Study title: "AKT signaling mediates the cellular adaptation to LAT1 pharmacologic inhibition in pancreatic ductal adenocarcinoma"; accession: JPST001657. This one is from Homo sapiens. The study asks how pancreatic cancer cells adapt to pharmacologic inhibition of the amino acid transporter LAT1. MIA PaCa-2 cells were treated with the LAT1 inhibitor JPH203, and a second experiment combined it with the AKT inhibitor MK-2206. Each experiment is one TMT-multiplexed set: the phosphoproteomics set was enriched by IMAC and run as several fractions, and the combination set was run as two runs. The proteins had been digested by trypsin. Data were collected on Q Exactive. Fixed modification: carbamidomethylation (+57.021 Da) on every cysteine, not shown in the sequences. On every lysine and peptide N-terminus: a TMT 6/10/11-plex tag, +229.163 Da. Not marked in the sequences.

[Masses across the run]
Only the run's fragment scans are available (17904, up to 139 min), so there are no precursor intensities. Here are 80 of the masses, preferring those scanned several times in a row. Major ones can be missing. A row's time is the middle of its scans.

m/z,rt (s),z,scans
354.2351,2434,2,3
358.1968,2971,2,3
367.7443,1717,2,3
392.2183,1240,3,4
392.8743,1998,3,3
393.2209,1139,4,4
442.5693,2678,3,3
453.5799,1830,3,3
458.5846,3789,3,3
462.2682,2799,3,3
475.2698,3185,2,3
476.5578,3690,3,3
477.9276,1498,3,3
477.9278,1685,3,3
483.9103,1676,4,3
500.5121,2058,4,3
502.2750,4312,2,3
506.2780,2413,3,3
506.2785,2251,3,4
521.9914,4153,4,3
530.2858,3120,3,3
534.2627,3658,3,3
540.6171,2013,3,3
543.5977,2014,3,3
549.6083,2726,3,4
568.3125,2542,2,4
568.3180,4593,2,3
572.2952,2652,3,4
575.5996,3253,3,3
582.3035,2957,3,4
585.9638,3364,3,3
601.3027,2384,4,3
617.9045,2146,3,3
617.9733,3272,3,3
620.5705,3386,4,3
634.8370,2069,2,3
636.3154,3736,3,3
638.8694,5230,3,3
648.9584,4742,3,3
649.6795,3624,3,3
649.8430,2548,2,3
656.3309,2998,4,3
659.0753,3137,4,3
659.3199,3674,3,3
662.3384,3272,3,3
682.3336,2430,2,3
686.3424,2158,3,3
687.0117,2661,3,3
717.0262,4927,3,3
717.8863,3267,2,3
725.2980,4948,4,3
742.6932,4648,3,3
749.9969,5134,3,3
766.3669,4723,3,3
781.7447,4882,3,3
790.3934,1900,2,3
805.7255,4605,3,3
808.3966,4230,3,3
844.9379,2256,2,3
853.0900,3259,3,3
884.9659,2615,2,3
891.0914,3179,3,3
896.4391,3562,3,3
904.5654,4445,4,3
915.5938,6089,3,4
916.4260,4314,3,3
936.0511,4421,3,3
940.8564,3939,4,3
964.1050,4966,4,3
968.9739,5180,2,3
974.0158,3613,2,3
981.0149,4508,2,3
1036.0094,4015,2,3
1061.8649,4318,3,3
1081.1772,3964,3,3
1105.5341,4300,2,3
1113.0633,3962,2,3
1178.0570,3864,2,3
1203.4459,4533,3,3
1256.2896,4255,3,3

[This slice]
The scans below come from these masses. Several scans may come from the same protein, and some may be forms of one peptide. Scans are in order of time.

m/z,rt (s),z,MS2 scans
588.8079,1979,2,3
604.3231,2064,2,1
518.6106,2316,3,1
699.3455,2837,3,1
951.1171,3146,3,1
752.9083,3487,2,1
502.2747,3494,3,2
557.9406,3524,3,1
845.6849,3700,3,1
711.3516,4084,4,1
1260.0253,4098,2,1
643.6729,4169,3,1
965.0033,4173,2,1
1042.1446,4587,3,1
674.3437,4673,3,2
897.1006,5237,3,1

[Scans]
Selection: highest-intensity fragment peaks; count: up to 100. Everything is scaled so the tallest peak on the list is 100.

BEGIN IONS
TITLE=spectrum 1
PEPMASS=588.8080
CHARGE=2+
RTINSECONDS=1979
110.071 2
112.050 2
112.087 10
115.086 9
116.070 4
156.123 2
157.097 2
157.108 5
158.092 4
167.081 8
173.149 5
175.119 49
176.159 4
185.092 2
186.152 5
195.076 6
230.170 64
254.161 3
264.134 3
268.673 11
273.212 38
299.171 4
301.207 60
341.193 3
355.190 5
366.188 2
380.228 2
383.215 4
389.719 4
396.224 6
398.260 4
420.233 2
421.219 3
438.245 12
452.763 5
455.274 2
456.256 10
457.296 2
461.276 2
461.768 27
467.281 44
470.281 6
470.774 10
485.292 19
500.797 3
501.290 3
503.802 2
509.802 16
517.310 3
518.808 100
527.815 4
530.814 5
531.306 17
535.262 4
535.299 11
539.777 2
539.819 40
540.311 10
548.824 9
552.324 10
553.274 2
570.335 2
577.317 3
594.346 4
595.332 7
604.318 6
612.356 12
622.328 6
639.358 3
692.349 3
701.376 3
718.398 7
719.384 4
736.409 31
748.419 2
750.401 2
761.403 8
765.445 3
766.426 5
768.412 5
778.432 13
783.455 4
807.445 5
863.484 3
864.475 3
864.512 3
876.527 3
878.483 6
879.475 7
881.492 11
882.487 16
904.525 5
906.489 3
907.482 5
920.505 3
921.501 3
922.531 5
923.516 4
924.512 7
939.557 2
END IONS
Top hit: APS(ph)PPSRR - fairly high, 95%
From: G protein-regulated inducer of neurite outgrowth 1 (GPRIN1, Q7Z2K8)
Annotated peaks: Imm-R-NH3 112.087, y1-H2O 157.108, y1-NH3 158.092, y1 175.119, intact tag 230.170, a1 273.212, b1 301.207, y6-H3PO4^2+ 341.193, y7-H3PO4^2+ 389.719, b2 398.260, internal PPSR 438.245, b7-H3PO4^2+ 452.763, b3-H3PO4 467.281, precursor-H3PO4^2+ 539.819, y5-H2O 594.346, y5-NH3 595.332, y5 612.356, b6-H3PO4 748.419, y7-H3PO4 778.432, b7-H3PO4 904.525

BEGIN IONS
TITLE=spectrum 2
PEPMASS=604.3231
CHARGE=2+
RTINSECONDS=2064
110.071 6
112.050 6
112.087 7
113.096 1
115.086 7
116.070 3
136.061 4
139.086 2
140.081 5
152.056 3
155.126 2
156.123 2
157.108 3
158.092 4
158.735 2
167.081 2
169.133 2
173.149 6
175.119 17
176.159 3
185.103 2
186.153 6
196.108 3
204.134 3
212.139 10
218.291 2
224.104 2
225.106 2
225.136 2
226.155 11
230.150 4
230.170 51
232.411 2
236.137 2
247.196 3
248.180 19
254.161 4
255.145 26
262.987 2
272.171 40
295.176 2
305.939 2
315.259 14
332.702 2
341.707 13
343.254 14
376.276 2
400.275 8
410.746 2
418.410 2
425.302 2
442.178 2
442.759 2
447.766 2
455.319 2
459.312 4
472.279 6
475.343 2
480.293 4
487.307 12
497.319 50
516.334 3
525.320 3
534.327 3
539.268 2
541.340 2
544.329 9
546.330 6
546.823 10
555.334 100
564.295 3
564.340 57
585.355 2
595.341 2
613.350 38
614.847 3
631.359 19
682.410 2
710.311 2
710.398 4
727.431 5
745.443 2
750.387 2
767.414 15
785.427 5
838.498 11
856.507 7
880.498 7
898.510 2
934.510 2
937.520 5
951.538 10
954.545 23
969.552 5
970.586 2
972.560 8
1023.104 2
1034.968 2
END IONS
Top hit: no confident match

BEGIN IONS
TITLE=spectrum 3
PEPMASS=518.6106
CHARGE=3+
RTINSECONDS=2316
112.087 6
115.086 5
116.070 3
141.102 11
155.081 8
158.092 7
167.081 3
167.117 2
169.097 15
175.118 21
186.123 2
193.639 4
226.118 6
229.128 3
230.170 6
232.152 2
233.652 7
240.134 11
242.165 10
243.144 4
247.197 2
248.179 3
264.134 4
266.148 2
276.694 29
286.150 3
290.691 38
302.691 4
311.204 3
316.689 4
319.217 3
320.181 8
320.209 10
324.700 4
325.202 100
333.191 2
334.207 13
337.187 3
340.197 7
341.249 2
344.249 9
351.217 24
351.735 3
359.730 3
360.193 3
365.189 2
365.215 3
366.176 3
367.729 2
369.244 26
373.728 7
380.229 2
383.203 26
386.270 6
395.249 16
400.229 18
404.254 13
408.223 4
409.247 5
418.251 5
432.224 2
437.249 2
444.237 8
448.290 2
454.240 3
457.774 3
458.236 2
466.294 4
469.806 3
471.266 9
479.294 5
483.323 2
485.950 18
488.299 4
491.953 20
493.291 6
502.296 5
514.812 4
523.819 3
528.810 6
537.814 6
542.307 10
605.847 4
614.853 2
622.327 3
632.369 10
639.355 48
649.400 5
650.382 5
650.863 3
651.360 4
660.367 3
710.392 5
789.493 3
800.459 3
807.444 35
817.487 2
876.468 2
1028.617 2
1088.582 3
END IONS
Top hit: RPPS(ph)PAPAAPGAR - high, 99%
From: Threonylcarbamoyl-AMP synthase (YRDC, Q86U90)
Annotated peaks: Imm-R-NH3 112.087, internal PA-CO 141.102, internal PG 155.081, y1-NH3 158.092, internal PA 169.097, y1 175.118, b1^2+ 193.639, internal APG 226.118, y2-NH3 229.128, intact tag 230.170, b2-NH3^2+ 233.652, internal APA 240.134, b2^2+ 242.165, internal PAP 266.148, y3-NH3 286.150, b3^2+ 290.691, y7^2+ 320.181, b4-H3PO4^2+ 325.202, internal PAPA 337.187, b5-H3PO4^2+ 373.728, y4-NH3 383.203, b1 386.270, y4 400.229, internal PAPAA 408.223, b6-H3PO4^2+ 409.247, y5-NH3 454.240, b7-H3PO4^2+ 457.774, b6^2+ 458.236, b2-NH3 466.294, y5 471.266, b2 483.323, precursor-H3PO4^3+ 485.950, b8-H3PO4^2+ 493.291, b9-H3PO4^2+ 528.810, y6 542.307, b11-H3PO4^2+ 605.847, y7-NH3 622.327, y7 639.355, b4-H3PO4 649.400, y8 710.392, y9 807.444, b6-H3PO4 817.487, y10-H3PO4 876.468

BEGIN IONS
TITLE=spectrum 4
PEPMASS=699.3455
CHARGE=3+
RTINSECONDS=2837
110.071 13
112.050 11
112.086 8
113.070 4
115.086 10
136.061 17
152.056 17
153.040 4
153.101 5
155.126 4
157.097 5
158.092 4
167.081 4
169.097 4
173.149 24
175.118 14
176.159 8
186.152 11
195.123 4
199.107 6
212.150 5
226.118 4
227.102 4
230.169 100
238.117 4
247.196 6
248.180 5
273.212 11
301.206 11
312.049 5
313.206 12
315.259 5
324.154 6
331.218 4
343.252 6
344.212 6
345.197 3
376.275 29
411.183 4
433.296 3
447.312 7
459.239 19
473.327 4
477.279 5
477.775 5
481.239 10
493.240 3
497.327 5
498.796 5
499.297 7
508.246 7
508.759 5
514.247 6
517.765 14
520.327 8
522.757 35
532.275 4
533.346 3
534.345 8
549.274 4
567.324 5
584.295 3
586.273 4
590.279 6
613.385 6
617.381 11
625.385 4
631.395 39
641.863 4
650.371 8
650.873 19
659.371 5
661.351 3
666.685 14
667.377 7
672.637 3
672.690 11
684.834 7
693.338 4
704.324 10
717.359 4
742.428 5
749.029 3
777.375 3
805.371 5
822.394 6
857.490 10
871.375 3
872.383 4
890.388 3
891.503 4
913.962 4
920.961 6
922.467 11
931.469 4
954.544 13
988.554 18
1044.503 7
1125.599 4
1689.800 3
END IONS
Top hit: NDMNTRT(ph)PPEPSAK - high, 99%
From: Peroxisome proliferator-activated receptor gamma coactivator-related protein 1 (PPRC1, Q5VV67)
Annotated peaks: Imm-R-NH3 112.086, intact tag 230.169, internal PPE 324.154, b1 344.212, y1 376.275, y2 447.312, b2 459.239, y7^2+ 477.775, b6^2+ 481.239, b7-H3PO4^2+ 522.757, y3 534.345, b3 590.279, y4-H2O 613.385, y4 631.395, precursor-H3PO4^3+ 666.685, precursor-H2O^3+ 693.338, b4 704.324, y5-H2O 742.428, a5 777.375, b5 805.371, y6 857.490, y7 954.544, b7-H3PO4 1044.503

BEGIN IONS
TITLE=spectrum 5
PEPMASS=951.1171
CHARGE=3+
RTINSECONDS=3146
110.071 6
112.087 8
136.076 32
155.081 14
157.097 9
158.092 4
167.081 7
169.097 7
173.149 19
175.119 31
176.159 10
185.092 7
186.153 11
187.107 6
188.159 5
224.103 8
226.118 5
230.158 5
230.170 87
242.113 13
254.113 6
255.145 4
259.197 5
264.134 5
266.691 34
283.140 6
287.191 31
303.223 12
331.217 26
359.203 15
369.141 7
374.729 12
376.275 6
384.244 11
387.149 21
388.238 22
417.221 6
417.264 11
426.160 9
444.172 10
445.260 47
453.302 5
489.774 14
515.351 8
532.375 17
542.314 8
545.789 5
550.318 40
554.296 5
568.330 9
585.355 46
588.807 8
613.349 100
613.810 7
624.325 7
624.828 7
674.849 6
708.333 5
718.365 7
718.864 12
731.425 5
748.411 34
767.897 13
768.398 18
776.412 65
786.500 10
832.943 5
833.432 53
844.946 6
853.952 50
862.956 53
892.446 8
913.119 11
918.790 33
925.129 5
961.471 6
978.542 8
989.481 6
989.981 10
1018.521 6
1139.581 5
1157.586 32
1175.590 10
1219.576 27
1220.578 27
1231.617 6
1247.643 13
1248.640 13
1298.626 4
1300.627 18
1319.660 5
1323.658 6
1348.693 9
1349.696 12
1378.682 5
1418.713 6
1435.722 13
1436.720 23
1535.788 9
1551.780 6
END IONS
Top hit: TGGPAYGPSSDVSTAS(ph)ETESEKR - high, 98%
From: RNA-binding protein FXR2 (FXR2, P51116)
Annotated peaks: Imm-R-NH3 112.087, Imm-Y 136.076, internal GP 155.081, internal PS-CO 157.097, y1-NH3 158.092, internal PS-H2O 167.081, internal PA 169.097, y1 175.119, internal PS 185.092, internal VS 187.107, internal GPS-H2O 224.103, internal GPA 226.118, intact tag 230.170, internal GPS 242.113, y2^2+ 266.691, internal GGPA 283.140, a1 303.223, b1 331.217, y4^2+ 374.729, internal PSSD 387.149, b2 388.238, a3 417.264, b3 445.260, y6^2+ 489.774, y2-NH3 515.351, y2 532.375, b4 542.314, y7^2+ 554.296, a5 585.355, y8-H3PO4^2+ 588.807, b5 613.349, y9-H3PO4^2+ 624.325, y9-H3PO4^2+ iso1 624.828, y10-H3PO4^2+ 674.849, y11-H3PO4^2+ 718.365, y4-NH3 731.425, y12-H3PO4^2+ 767.897, y12-H3PO4^2+ iso1 768.398, b6 776.412, b7 833.432, y6 978.542, y17-H3PO4^2+ 989.481, y17-H3PO4^2+ iso1 989.981, b11 1219.576, b11 iso1 1220.578, y9-H3PO4 1247.643, y9-H3PO4 iso1 1248.640, b12-H2O 1300.627, y10-H3PO4 1348.693, y10-H3PO4 iso1 1349.696, y11-H3PO4 1435.722, y11-H3PO4 iso1 1436.720

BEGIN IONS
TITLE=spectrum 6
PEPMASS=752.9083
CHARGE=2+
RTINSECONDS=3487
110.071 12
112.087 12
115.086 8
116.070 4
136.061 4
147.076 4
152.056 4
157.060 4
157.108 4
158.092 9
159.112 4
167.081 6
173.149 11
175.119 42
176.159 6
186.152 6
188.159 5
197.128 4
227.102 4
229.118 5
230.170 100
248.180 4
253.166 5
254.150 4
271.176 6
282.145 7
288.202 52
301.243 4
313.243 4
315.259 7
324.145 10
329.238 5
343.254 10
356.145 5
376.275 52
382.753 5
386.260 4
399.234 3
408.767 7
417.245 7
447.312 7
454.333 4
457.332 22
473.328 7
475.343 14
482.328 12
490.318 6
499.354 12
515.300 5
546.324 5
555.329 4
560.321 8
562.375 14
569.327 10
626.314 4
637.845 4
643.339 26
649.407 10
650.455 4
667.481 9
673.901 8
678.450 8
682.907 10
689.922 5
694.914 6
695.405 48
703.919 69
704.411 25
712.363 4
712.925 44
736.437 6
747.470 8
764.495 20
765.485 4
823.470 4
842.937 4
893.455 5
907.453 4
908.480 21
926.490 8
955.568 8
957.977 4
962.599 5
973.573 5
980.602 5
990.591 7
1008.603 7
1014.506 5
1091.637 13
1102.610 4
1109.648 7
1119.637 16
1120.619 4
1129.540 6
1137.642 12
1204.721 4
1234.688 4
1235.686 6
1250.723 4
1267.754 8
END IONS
Top hit: LRPVS(ph)PEEIR - high, 99%
From: Protein spire homolog 1 (SPIRE1, Q08AE8)
Annotated peaks: Imm-R-NH3 112.087, y1-H2O 157.108, y1-NH3 158.092, y1 175.119, intact tag 230.170, y2-NH3 271.176, y2 288.202, a1 315.259, b1 343.254, internal PEE 356.145, b5-H3PO4^2+ 382.753, y3-H2O 399.234, y3 417.245, b2-NH3 482.328, b2 499.354, b8-H3PO4^2+ 560.321, y5-NH3 626.314, y5 643.339, b4-NH3 678.450, precursor-H3PO4^2+ 703.919, y6-H3PO4 712.363, b5-H3PO4 764.495, y8-H3PO4 908.480, b7-H3PO4 990.591, b8-H3PO4 1119.637

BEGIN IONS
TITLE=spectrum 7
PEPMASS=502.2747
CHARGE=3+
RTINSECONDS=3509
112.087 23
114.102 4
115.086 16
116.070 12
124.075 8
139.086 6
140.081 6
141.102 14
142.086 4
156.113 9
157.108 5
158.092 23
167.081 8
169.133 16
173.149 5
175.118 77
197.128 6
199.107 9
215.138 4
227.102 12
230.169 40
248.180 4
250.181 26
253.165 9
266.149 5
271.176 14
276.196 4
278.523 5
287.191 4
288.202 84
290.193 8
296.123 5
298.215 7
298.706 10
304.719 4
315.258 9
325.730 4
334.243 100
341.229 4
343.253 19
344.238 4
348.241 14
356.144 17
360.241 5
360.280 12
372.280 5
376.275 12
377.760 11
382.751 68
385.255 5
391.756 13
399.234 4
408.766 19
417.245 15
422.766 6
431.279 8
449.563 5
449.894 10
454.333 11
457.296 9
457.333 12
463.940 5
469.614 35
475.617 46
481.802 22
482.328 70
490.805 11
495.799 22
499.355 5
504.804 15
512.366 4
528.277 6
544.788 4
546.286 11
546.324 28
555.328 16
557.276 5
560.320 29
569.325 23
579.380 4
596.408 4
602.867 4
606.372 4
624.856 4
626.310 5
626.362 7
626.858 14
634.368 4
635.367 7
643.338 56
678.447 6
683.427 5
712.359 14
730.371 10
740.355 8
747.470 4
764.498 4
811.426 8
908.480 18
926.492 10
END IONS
The same neutral mass as scan 6, at another charge and at about the same time. Recurring here: scan 6's b1, b2, y1, y2, y3 and y5.
Top hit: LRPVS(ph)PEEIR - high, 99%
From: Protein spire homolog 1 (SPIRE1, Q08AE8)
Annotated peaks: Imm-R-NH3 112.087, y1-H2O 157.108, y1-NH3 158.092, internal PV-CO 169.133, y1 175.118, internal PV 197.128, internal PE-CO 199.107, internal PE 227.102, intact tag 230.169, b2^2+ 250.181, y2-NH3 271.176, y2 288.202, b3-NH3^2+ 290.193, b3^2+ 298.706, a1 315.258, b1 343.253, b4^2+ 348.241, internal PEE 356.144, b5-H3PO4^2+ 382.751, y3-H2O 399.234, y3 417.245, b6-H3PO4^2+ 431.279, precursor-H3PO4^3+ 469.614, b2-NH3 482.328, b7-H3PO4^2+ 495.799, b2 499.355, y4-H2O 528.277, b7^2+ 544.788, y4 546.286, b8-H3PO4^2+ 560.320, b3-NH3 579.380, b3 596.408, y5-NH3 626.310, y5 643.338, b4-NH3 678.447, y6-H3PO4 712.359, b5-H3PO4 764.498, y7-H3PO4 811.426, y8-H3PO4 908.480

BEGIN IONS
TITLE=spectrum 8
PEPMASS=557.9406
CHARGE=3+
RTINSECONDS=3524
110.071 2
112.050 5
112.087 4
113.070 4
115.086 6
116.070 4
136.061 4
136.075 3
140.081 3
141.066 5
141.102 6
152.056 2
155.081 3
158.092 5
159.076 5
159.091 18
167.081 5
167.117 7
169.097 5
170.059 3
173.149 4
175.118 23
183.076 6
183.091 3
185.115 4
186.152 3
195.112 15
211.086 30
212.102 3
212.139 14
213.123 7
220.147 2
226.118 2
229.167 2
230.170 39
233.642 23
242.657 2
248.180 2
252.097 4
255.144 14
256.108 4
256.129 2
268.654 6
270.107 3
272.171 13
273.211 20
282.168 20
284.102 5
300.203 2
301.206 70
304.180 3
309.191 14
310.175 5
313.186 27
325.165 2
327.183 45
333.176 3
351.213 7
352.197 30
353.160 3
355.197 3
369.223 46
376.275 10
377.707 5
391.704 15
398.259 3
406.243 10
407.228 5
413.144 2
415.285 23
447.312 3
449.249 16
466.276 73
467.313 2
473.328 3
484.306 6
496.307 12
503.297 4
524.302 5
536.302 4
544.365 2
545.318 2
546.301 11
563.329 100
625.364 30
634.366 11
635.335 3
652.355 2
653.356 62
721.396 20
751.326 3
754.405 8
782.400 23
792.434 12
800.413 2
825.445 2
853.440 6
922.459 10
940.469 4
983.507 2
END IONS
Top hit: APS(ph)WEASAPPPPR - high, 99%
From: G protein-regulated inducer of neurite outgrowth 1 (GPRIN1, Q7Z2K8)
Annotated peaks: Imm-R-NH3 112.087, internal AS-H2O 141.066, internal AP-CO 141.102, y1-NH3 158.092, internal AS 159.076, Imm-W 159.091, internal PP-CO 167.117, internal AP 169.097, y1 175.118, y3^2+ 185.115, internal PP 195.112, intact tag 230.170, y4^2+ 233.642, y2-NH3 255.144, internal SAP 256.129, y2 272.171, a1 273.211, y5^2+ 282.168, b1 301.206, y3-H2O 351.213, y3-NH3 352.197, y3 369.223, b2 398.259, y4-NH3 449.249, y4 466.276, y5-NH3 546.301, y5 563.329, y6 634.366, b4-H3PO4 653.356, y7 721.396, b5-H3PO4 782.400, y8 792.434, b6-H3PO4 853.440, b7-H3PO4 940.469

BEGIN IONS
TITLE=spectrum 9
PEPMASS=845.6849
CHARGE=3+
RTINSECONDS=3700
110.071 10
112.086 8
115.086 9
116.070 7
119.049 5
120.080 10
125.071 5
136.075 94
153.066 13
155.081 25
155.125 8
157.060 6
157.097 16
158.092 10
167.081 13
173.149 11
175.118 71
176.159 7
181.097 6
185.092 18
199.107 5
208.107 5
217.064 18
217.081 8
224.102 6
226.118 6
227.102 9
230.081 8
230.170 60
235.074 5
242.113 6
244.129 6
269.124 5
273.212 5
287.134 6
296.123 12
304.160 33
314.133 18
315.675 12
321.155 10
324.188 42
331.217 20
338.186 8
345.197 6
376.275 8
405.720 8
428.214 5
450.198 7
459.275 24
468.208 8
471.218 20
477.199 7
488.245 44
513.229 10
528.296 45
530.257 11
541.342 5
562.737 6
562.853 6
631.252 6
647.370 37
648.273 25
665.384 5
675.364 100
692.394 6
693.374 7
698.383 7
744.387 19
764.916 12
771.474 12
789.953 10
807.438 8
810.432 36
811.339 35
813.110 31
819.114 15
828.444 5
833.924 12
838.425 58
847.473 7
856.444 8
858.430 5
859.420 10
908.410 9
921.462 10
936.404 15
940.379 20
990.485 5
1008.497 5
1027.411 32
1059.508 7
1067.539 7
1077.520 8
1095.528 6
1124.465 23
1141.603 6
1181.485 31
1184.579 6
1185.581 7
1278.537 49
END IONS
Top hit: TQS(ph)FYM(ox)SSPGPSEYCPSER - high, 98%
From: Protein spire homolog 1 (SPIRE1, Q08AE8)
Annotated peaks: Imm-R-NH3 112.086, Imm-F 120.080, Imm-Y 136.075, internal PG 155.081, internal SP-CO 157.097, y1-NH3 158.092, internal SP-H2O 167.081, y1 175.118, internal SP 185.092, internal M(ox)S-H2O 217.064, internal SE 217.081, internal SPG-H2O 224.102, intact tag 230.170, internal M(ox)S 235.074, internal SPG 242.113, y2-NH3 287.134, internal PSE-H2O 296.123, y2 304.160, internal PSE 314.133, b1 331.217, b2 459.275, internal PGPSE 468.208, y4-NH3 471.218, internal PSEY 477.199, y4 488.245, b3-H3PO4 528.296, y9^2+ 562.737, y5-NH3 631.252, y5 648.273, b4-H3PO4 675.364, y6 811.339, b5-H3PO4 838.425, a5 908.410, b5 936.404, y7 940.379, y8 1027.411, y9 1124.465, y10 1181.485, y11 1278.537

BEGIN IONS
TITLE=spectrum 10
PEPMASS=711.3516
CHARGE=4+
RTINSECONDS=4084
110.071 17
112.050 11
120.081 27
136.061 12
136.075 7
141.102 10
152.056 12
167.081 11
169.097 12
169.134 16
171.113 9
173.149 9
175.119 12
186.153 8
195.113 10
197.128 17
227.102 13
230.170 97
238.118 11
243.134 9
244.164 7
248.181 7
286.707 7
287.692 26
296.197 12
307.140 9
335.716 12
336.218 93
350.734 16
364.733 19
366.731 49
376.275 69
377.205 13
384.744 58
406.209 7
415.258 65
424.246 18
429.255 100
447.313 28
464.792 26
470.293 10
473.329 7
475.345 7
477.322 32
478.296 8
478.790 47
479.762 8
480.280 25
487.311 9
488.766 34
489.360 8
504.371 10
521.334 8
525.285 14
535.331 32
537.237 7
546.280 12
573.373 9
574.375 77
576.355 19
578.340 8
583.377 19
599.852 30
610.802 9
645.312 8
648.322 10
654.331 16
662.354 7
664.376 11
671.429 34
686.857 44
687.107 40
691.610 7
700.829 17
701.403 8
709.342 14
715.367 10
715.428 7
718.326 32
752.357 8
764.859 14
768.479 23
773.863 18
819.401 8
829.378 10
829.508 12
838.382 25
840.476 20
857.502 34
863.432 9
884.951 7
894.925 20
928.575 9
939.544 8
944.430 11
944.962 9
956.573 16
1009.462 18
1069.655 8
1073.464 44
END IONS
Top hit: RTIQEVLEEQS(ph)EDEDREAK - high, 99%
From: DNA ligase 1 (LIG1, P18858)
Annotated peaks: intact tag 230.170, b2^2+ 244.164, b4^2+ 364.733, y4^2+ 366.731, y1 376.275, y5^2+ 424.246, b5^2+ 429.255, y2 447.313, b2-NH3 470.293, b6^2+ 478.790, y6-H2O^2+ 479.762, y6^2+ 488.766, b7^2+ 535.331, y7^2+ 546.280, y3 576.355, b3-NH3 583.377, b8^2+ 599.852, y8^2+ 610.802, y9-H3PO4^2+ 645.312, b9^2+ 664.376, precursor-H3PO4^4+ 686.857, precursor-H3PO4^4+ iso1 687.107, y10-H3PO4^2+ 709.342, y4-NH3 715.428, y11-H3PO4^2+ 773.863, a5 829.508, y12-H3PO4^2+ 838.382, b5-NH3 840.476, b5 857.502, b13-H3PO4^2+ 884.951, y13-H3PO4^2+ 894.925, a6 928.575, b6-NH3 939.544, b6 956.573, b7 1069.655

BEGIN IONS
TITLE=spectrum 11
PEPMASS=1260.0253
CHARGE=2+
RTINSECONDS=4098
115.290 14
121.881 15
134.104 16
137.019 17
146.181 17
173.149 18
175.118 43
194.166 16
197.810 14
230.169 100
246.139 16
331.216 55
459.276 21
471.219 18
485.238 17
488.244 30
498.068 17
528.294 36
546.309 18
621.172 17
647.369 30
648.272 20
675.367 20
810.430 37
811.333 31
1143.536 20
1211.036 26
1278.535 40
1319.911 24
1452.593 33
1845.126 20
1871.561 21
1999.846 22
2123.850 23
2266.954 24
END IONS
Compared with scan 9, this peptide measures about 16.00 Da lighter. Recurring here: that scan's b1, b2, y1, y4, y5, y6 and y11.
Top hit: TQS(ph)FYMSSPGPSEYCPSER - fairly high, 90%; alternatively TQSFYMSS(ph)PGPSEYCPSER - very low, 5%
The fragments leave the site open.
From: Protein spire homolog 1 (SPIRE1, Q08AE8)
Annotated peaks (first sequence): y1 175.118, intact tag 230.169, b1 331.216, b2 459.276, y4-NH3 471.219, y4 488.244, b3-H3PO4 528.294, y5 648.272, b4-H3PO4 675.367, y6 811.333, b8-H3PO4 1143.536, precursor-H3PO4^2+ 1211.036, y11 1278.535, y13 1452.593

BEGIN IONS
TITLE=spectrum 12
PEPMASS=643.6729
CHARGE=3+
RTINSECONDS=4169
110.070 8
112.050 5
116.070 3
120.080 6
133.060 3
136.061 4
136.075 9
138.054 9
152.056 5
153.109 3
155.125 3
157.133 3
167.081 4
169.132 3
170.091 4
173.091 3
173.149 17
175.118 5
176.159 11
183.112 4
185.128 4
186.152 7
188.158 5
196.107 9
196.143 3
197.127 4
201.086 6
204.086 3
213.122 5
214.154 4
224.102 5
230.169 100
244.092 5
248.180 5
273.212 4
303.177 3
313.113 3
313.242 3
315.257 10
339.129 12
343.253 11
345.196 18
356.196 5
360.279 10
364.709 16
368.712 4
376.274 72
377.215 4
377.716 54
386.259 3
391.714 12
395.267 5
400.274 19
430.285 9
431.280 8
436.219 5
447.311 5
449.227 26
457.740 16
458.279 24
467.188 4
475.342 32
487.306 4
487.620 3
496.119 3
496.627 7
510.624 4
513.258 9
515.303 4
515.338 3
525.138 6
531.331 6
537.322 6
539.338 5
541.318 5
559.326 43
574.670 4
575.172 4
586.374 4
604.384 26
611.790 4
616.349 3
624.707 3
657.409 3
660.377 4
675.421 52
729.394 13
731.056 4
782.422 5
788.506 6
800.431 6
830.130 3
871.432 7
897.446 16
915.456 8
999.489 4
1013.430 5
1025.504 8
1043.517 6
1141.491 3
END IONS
Top hit: DITTS(ph)ADQIAEVK - fairly high, 95%
From: Protein phosphatase Slingshot homolog 2 (SSH2, Q76I76)
Annotated peaks: intact tag 230.169, b1 345.196, y1 376.274, a2 430.285, b2 458.279, y2 475.342, a3 531.331, b3-H2O 541.318, b3 559.326, y3-H2O 586.374, y3 604.384, y4-H2O 657.409, b4 660.377, y4 675.421, b5-H3PO4 729.394, y5 788.506, b6-H3PO4 800.431, b7-H3PO4 915.456, b7 1013.430, b8-H3PO4 1043.517, b8 1141.491

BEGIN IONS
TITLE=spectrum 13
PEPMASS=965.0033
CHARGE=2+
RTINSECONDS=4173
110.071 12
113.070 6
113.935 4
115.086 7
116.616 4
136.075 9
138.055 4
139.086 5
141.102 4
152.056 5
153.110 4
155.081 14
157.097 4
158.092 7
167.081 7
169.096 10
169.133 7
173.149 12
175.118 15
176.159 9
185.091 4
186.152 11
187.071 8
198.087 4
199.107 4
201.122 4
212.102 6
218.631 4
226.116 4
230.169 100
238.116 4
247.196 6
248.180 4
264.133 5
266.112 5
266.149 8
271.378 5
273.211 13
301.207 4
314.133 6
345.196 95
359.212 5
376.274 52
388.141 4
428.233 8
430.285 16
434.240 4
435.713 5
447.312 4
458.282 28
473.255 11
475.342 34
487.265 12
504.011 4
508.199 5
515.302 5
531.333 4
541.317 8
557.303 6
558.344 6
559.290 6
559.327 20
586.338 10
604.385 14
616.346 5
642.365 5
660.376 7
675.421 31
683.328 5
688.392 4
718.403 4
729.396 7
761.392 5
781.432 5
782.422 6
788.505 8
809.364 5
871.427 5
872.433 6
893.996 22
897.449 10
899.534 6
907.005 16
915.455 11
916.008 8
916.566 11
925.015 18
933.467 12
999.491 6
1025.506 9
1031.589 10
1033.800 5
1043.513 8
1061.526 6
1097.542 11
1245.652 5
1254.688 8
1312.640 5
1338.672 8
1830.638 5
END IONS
Same neutral mass as scan 12, at another charge and at about the same time. Recurring here: that scan's b2, b3, b4, y1, y2, y3, y4 and y5.
Top hit: DITTS(ph)ADQIAEVK - fairly high, 90%; alternatively DITT(ph)SADQIAEVK - very low, 5%
The fragments leave the site open.
From: Protein phosphatase Slingshot homolog 2 (SSH2, Q76I76)
Annotated peaks (first sequence): intact tag 230.169, b1 345.196, y1 376.274, a2 430.285, b2 458.282, y2 475.342, a3 531.333, b3-H2O 541.317, b3 559.327, y3 604.385, b4-H2O 642.365, b4 660.376, y4 675.421, b5-H3PO4 729.396, y5 788.505, b5-H2O 809.364, y6-NH3 899.534, b7-H3PO4 915.455, precursor-H3PO4^2+ 916.008, y6 916.566, y7 1031.589, b8-H3PO4 1043.513

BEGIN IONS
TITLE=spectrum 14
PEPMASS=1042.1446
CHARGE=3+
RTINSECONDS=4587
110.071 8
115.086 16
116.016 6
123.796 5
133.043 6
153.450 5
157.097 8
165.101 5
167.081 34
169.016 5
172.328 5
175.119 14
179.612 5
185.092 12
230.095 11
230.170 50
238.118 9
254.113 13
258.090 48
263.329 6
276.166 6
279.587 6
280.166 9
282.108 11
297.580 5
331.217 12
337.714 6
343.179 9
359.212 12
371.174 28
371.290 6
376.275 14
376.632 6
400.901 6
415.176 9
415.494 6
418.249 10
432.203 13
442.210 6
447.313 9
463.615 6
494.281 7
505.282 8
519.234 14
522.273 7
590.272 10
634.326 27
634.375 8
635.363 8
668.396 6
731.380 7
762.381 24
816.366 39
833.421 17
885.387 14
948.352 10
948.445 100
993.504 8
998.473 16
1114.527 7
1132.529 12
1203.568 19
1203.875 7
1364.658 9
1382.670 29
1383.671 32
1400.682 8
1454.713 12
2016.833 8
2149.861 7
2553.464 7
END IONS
Top hit: TSSEQADPSAPCLAPSSLLS(ph)PEASPCR - high, 99%
From: Peroxisome proliferator-activated receptor gamma coactivator-related protein 1 (PPRC1, Q5VV67)
Annotated peaks: Imm-C(cam) 133.043, internal PS-CO 157.097, internal PS-H2O 167.081, y1 175.119, internal PS 185.092, internal PC-CO 230.095, intact tag 230.170, internal PC 258.090, b1 331.217, internal PCL 371.174, y3-NH3 415.176, b2 418.249, y3 432.203, internal APCL 442.210, b3 505.282, y4 519.234, y5 590.272, b4 634.326, b5 762.381, y7 816.366, b6 833.421, y8-H3PO4 885.387, b7 948.445, y9-H3PO4 998.473, b9-H2O 1114.527, b9 1132.529, b10 1203.568, y13-H3PO4 1382.670, y13-H3PO4 iso1 1383.671

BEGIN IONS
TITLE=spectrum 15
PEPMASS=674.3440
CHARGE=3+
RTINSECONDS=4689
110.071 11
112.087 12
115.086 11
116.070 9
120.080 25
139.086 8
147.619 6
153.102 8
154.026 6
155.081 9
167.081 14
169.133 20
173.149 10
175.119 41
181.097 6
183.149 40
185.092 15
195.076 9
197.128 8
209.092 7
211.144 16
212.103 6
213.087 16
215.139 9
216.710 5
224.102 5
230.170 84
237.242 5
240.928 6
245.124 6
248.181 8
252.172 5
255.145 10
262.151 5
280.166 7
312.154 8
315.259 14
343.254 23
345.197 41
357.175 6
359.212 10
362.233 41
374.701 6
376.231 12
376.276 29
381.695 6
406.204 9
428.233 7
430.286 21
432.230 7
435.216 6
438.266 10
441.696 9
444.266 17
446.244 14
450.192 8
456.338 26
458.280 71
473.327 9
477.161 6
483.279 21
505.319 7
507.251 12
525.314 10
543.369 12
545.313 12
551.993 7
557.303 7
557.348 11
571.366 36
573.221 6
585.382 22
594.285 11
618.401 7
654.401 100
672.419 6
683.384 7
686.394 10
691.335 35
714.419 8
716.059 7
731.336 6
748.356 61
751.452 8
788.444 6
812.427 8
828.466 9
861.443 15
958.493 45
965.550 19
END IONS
Top hit: DLIT(ph)PVDPLGPSTGSSR - high, 99%
From: Peroxisome proliferator-activated receptor gamma coactivator-related protein 1 (PPRC1, Q5VV67)
Annotated peaks: Imm-R-NH3 112.087, y1 175.119, intact tag 230.170, y2-NH3 245.124, y2 262.151, internal PVD 312.154, b1 345.197, y4 406.204, a2 430.286, b2 458.280, y5 507.251, a3 543.369, b3 571.366, y6 594.285, b4-H3PO4 654.401, y7 691.335, y8-NH3 731.336, y8 748.356, b5-H3PO4 751.452, y9 861.443, y10 958.493, b7-H3PO4 965.550

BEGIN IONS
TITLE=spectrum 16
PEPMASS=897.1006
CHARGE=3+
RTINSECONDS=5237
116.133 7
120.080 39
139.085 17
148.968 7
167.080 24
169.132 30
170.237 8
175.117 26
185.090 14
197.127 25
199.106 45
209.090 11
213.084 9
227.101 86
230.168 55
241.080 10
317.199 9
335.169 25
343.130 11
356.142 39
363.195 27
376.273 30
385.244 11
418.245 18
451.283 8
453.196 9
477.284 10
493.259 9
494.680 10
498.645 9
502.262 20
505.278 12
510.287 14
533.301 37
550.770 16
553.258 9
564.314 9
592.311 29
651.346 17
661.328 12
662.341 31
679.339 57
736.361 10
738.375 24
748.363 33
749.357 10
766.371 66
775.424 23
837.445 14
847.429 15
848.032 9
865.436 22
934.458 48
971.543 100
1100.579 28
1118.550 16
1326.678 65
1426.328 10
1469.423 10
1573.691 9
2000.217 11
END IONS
Top hit: STSSSSVS(ph)PSFPEEPVLEAVSTR - fairly high, 95%
From: Protein spire homolog 1 (SPIRE1, Q08AE8)
Annotated peaks: Imm-F 120.080, internal PS-H2O 167.080, internal PV-CO 169.132, y1 175.117, internal PS 185.090, internal PV 197.127, internal PE-CO 199.106, internal PE-H2O 209.090, internal PE 227.101, intact tag 230.168, b1 317.199, internal PEE 356.142, y3 363.195, b2 418.245, internal PEEP 453.196, a3 477.284, b3 505.278, internal PVLEA 510.287, y5 533.301, a4 564.314, b4 592.311, a5 651.346, b5-H2O 661.328, y6 662.341, b5 679.339, a6 738.375, b6-H2O 748.363, b6 766.371, y7 775.424, a7 837.445, b7-H2O 847.429, b7 865.436, b8-H3PO4 934.458, y9 971.543, y10 1100.579, b10-H3PO4 1118.550, y12 1326.678

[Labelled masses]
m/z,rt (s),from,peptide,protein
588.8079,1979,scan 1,APS(ph)PPSRR,GPRIN1
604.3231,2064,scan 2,unlabelled,-
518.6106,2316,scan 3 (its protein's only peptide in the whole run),RPPS(ph)PAPAAPGAR,YRDC (rests on one peptide)
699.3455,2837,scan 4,NDMNTRT(ph)PPEPSAK,PPRC1
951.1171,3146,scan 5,TGGPAYGPSSDVSTAS(ph)ETESEKR,FXR2
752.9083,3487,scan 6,LRPVS(ph)PEEIR,SPIRE1
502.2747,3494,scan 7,LRPVS(ph)PEEIR,SPIRE1
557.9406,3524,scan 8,APS(ph)WEASAPPPPR,GPRIN1
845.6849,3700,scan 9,TQS(ph)FYM(ox)SSPGPSEYCPSER,SPIRE1
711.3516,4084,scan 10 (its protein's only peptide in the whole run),RTIQEVLEEQS(ph)EDEDREAK,LIG1 (rests on one peptide)
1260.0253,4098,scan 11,TQS(ph)FYMSSPGPSEYCPSER (site uncertain),SPIRE1
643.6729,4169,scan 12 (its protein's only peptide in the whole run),DITTS(ph)ADQIAEVK,SSH2 (rests on one peptide)
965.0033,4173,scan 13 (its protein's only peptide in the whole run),DITTS(ph)ADQIAEVK (site uncertain),SSH2 (rests on one peptide)
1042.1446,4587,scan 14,TSSEQADPSAPCLAPSSLLS(ph)PEASPCR,PPRC1
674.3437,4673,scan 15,DLIT(ph)PVDPLGPSTGSSR,PPRC1
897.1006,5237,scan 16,STSSSSVS(ph)PSFPEEPVLEAVSTR,SPIRE1

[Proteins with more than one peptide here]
- Scans 1 and 8: 2 peptides of G protein-regulated inducer of neurite outgrowth 1 (GPRIN1, Q7Z2K8). These scans cover residues 797-809 and 848-855 of its 1008 residues.
- Scans 4, 14 and 15: 3 peptides of Peroxisome proliferator-activated receptor gamma coactivator-related protein 1 (PPRC1, Q5VV67). These scans cover residues 178-194 and 1358-1398 of its 1664 residues.
- Scans 6, 7, 9, 11 and 16: 3 peptides of Protein spire homolog 1 (SPIRE1, Q08AE8). These scans cover residues 383-392, 475-497 and 733-751 of its 756 residues.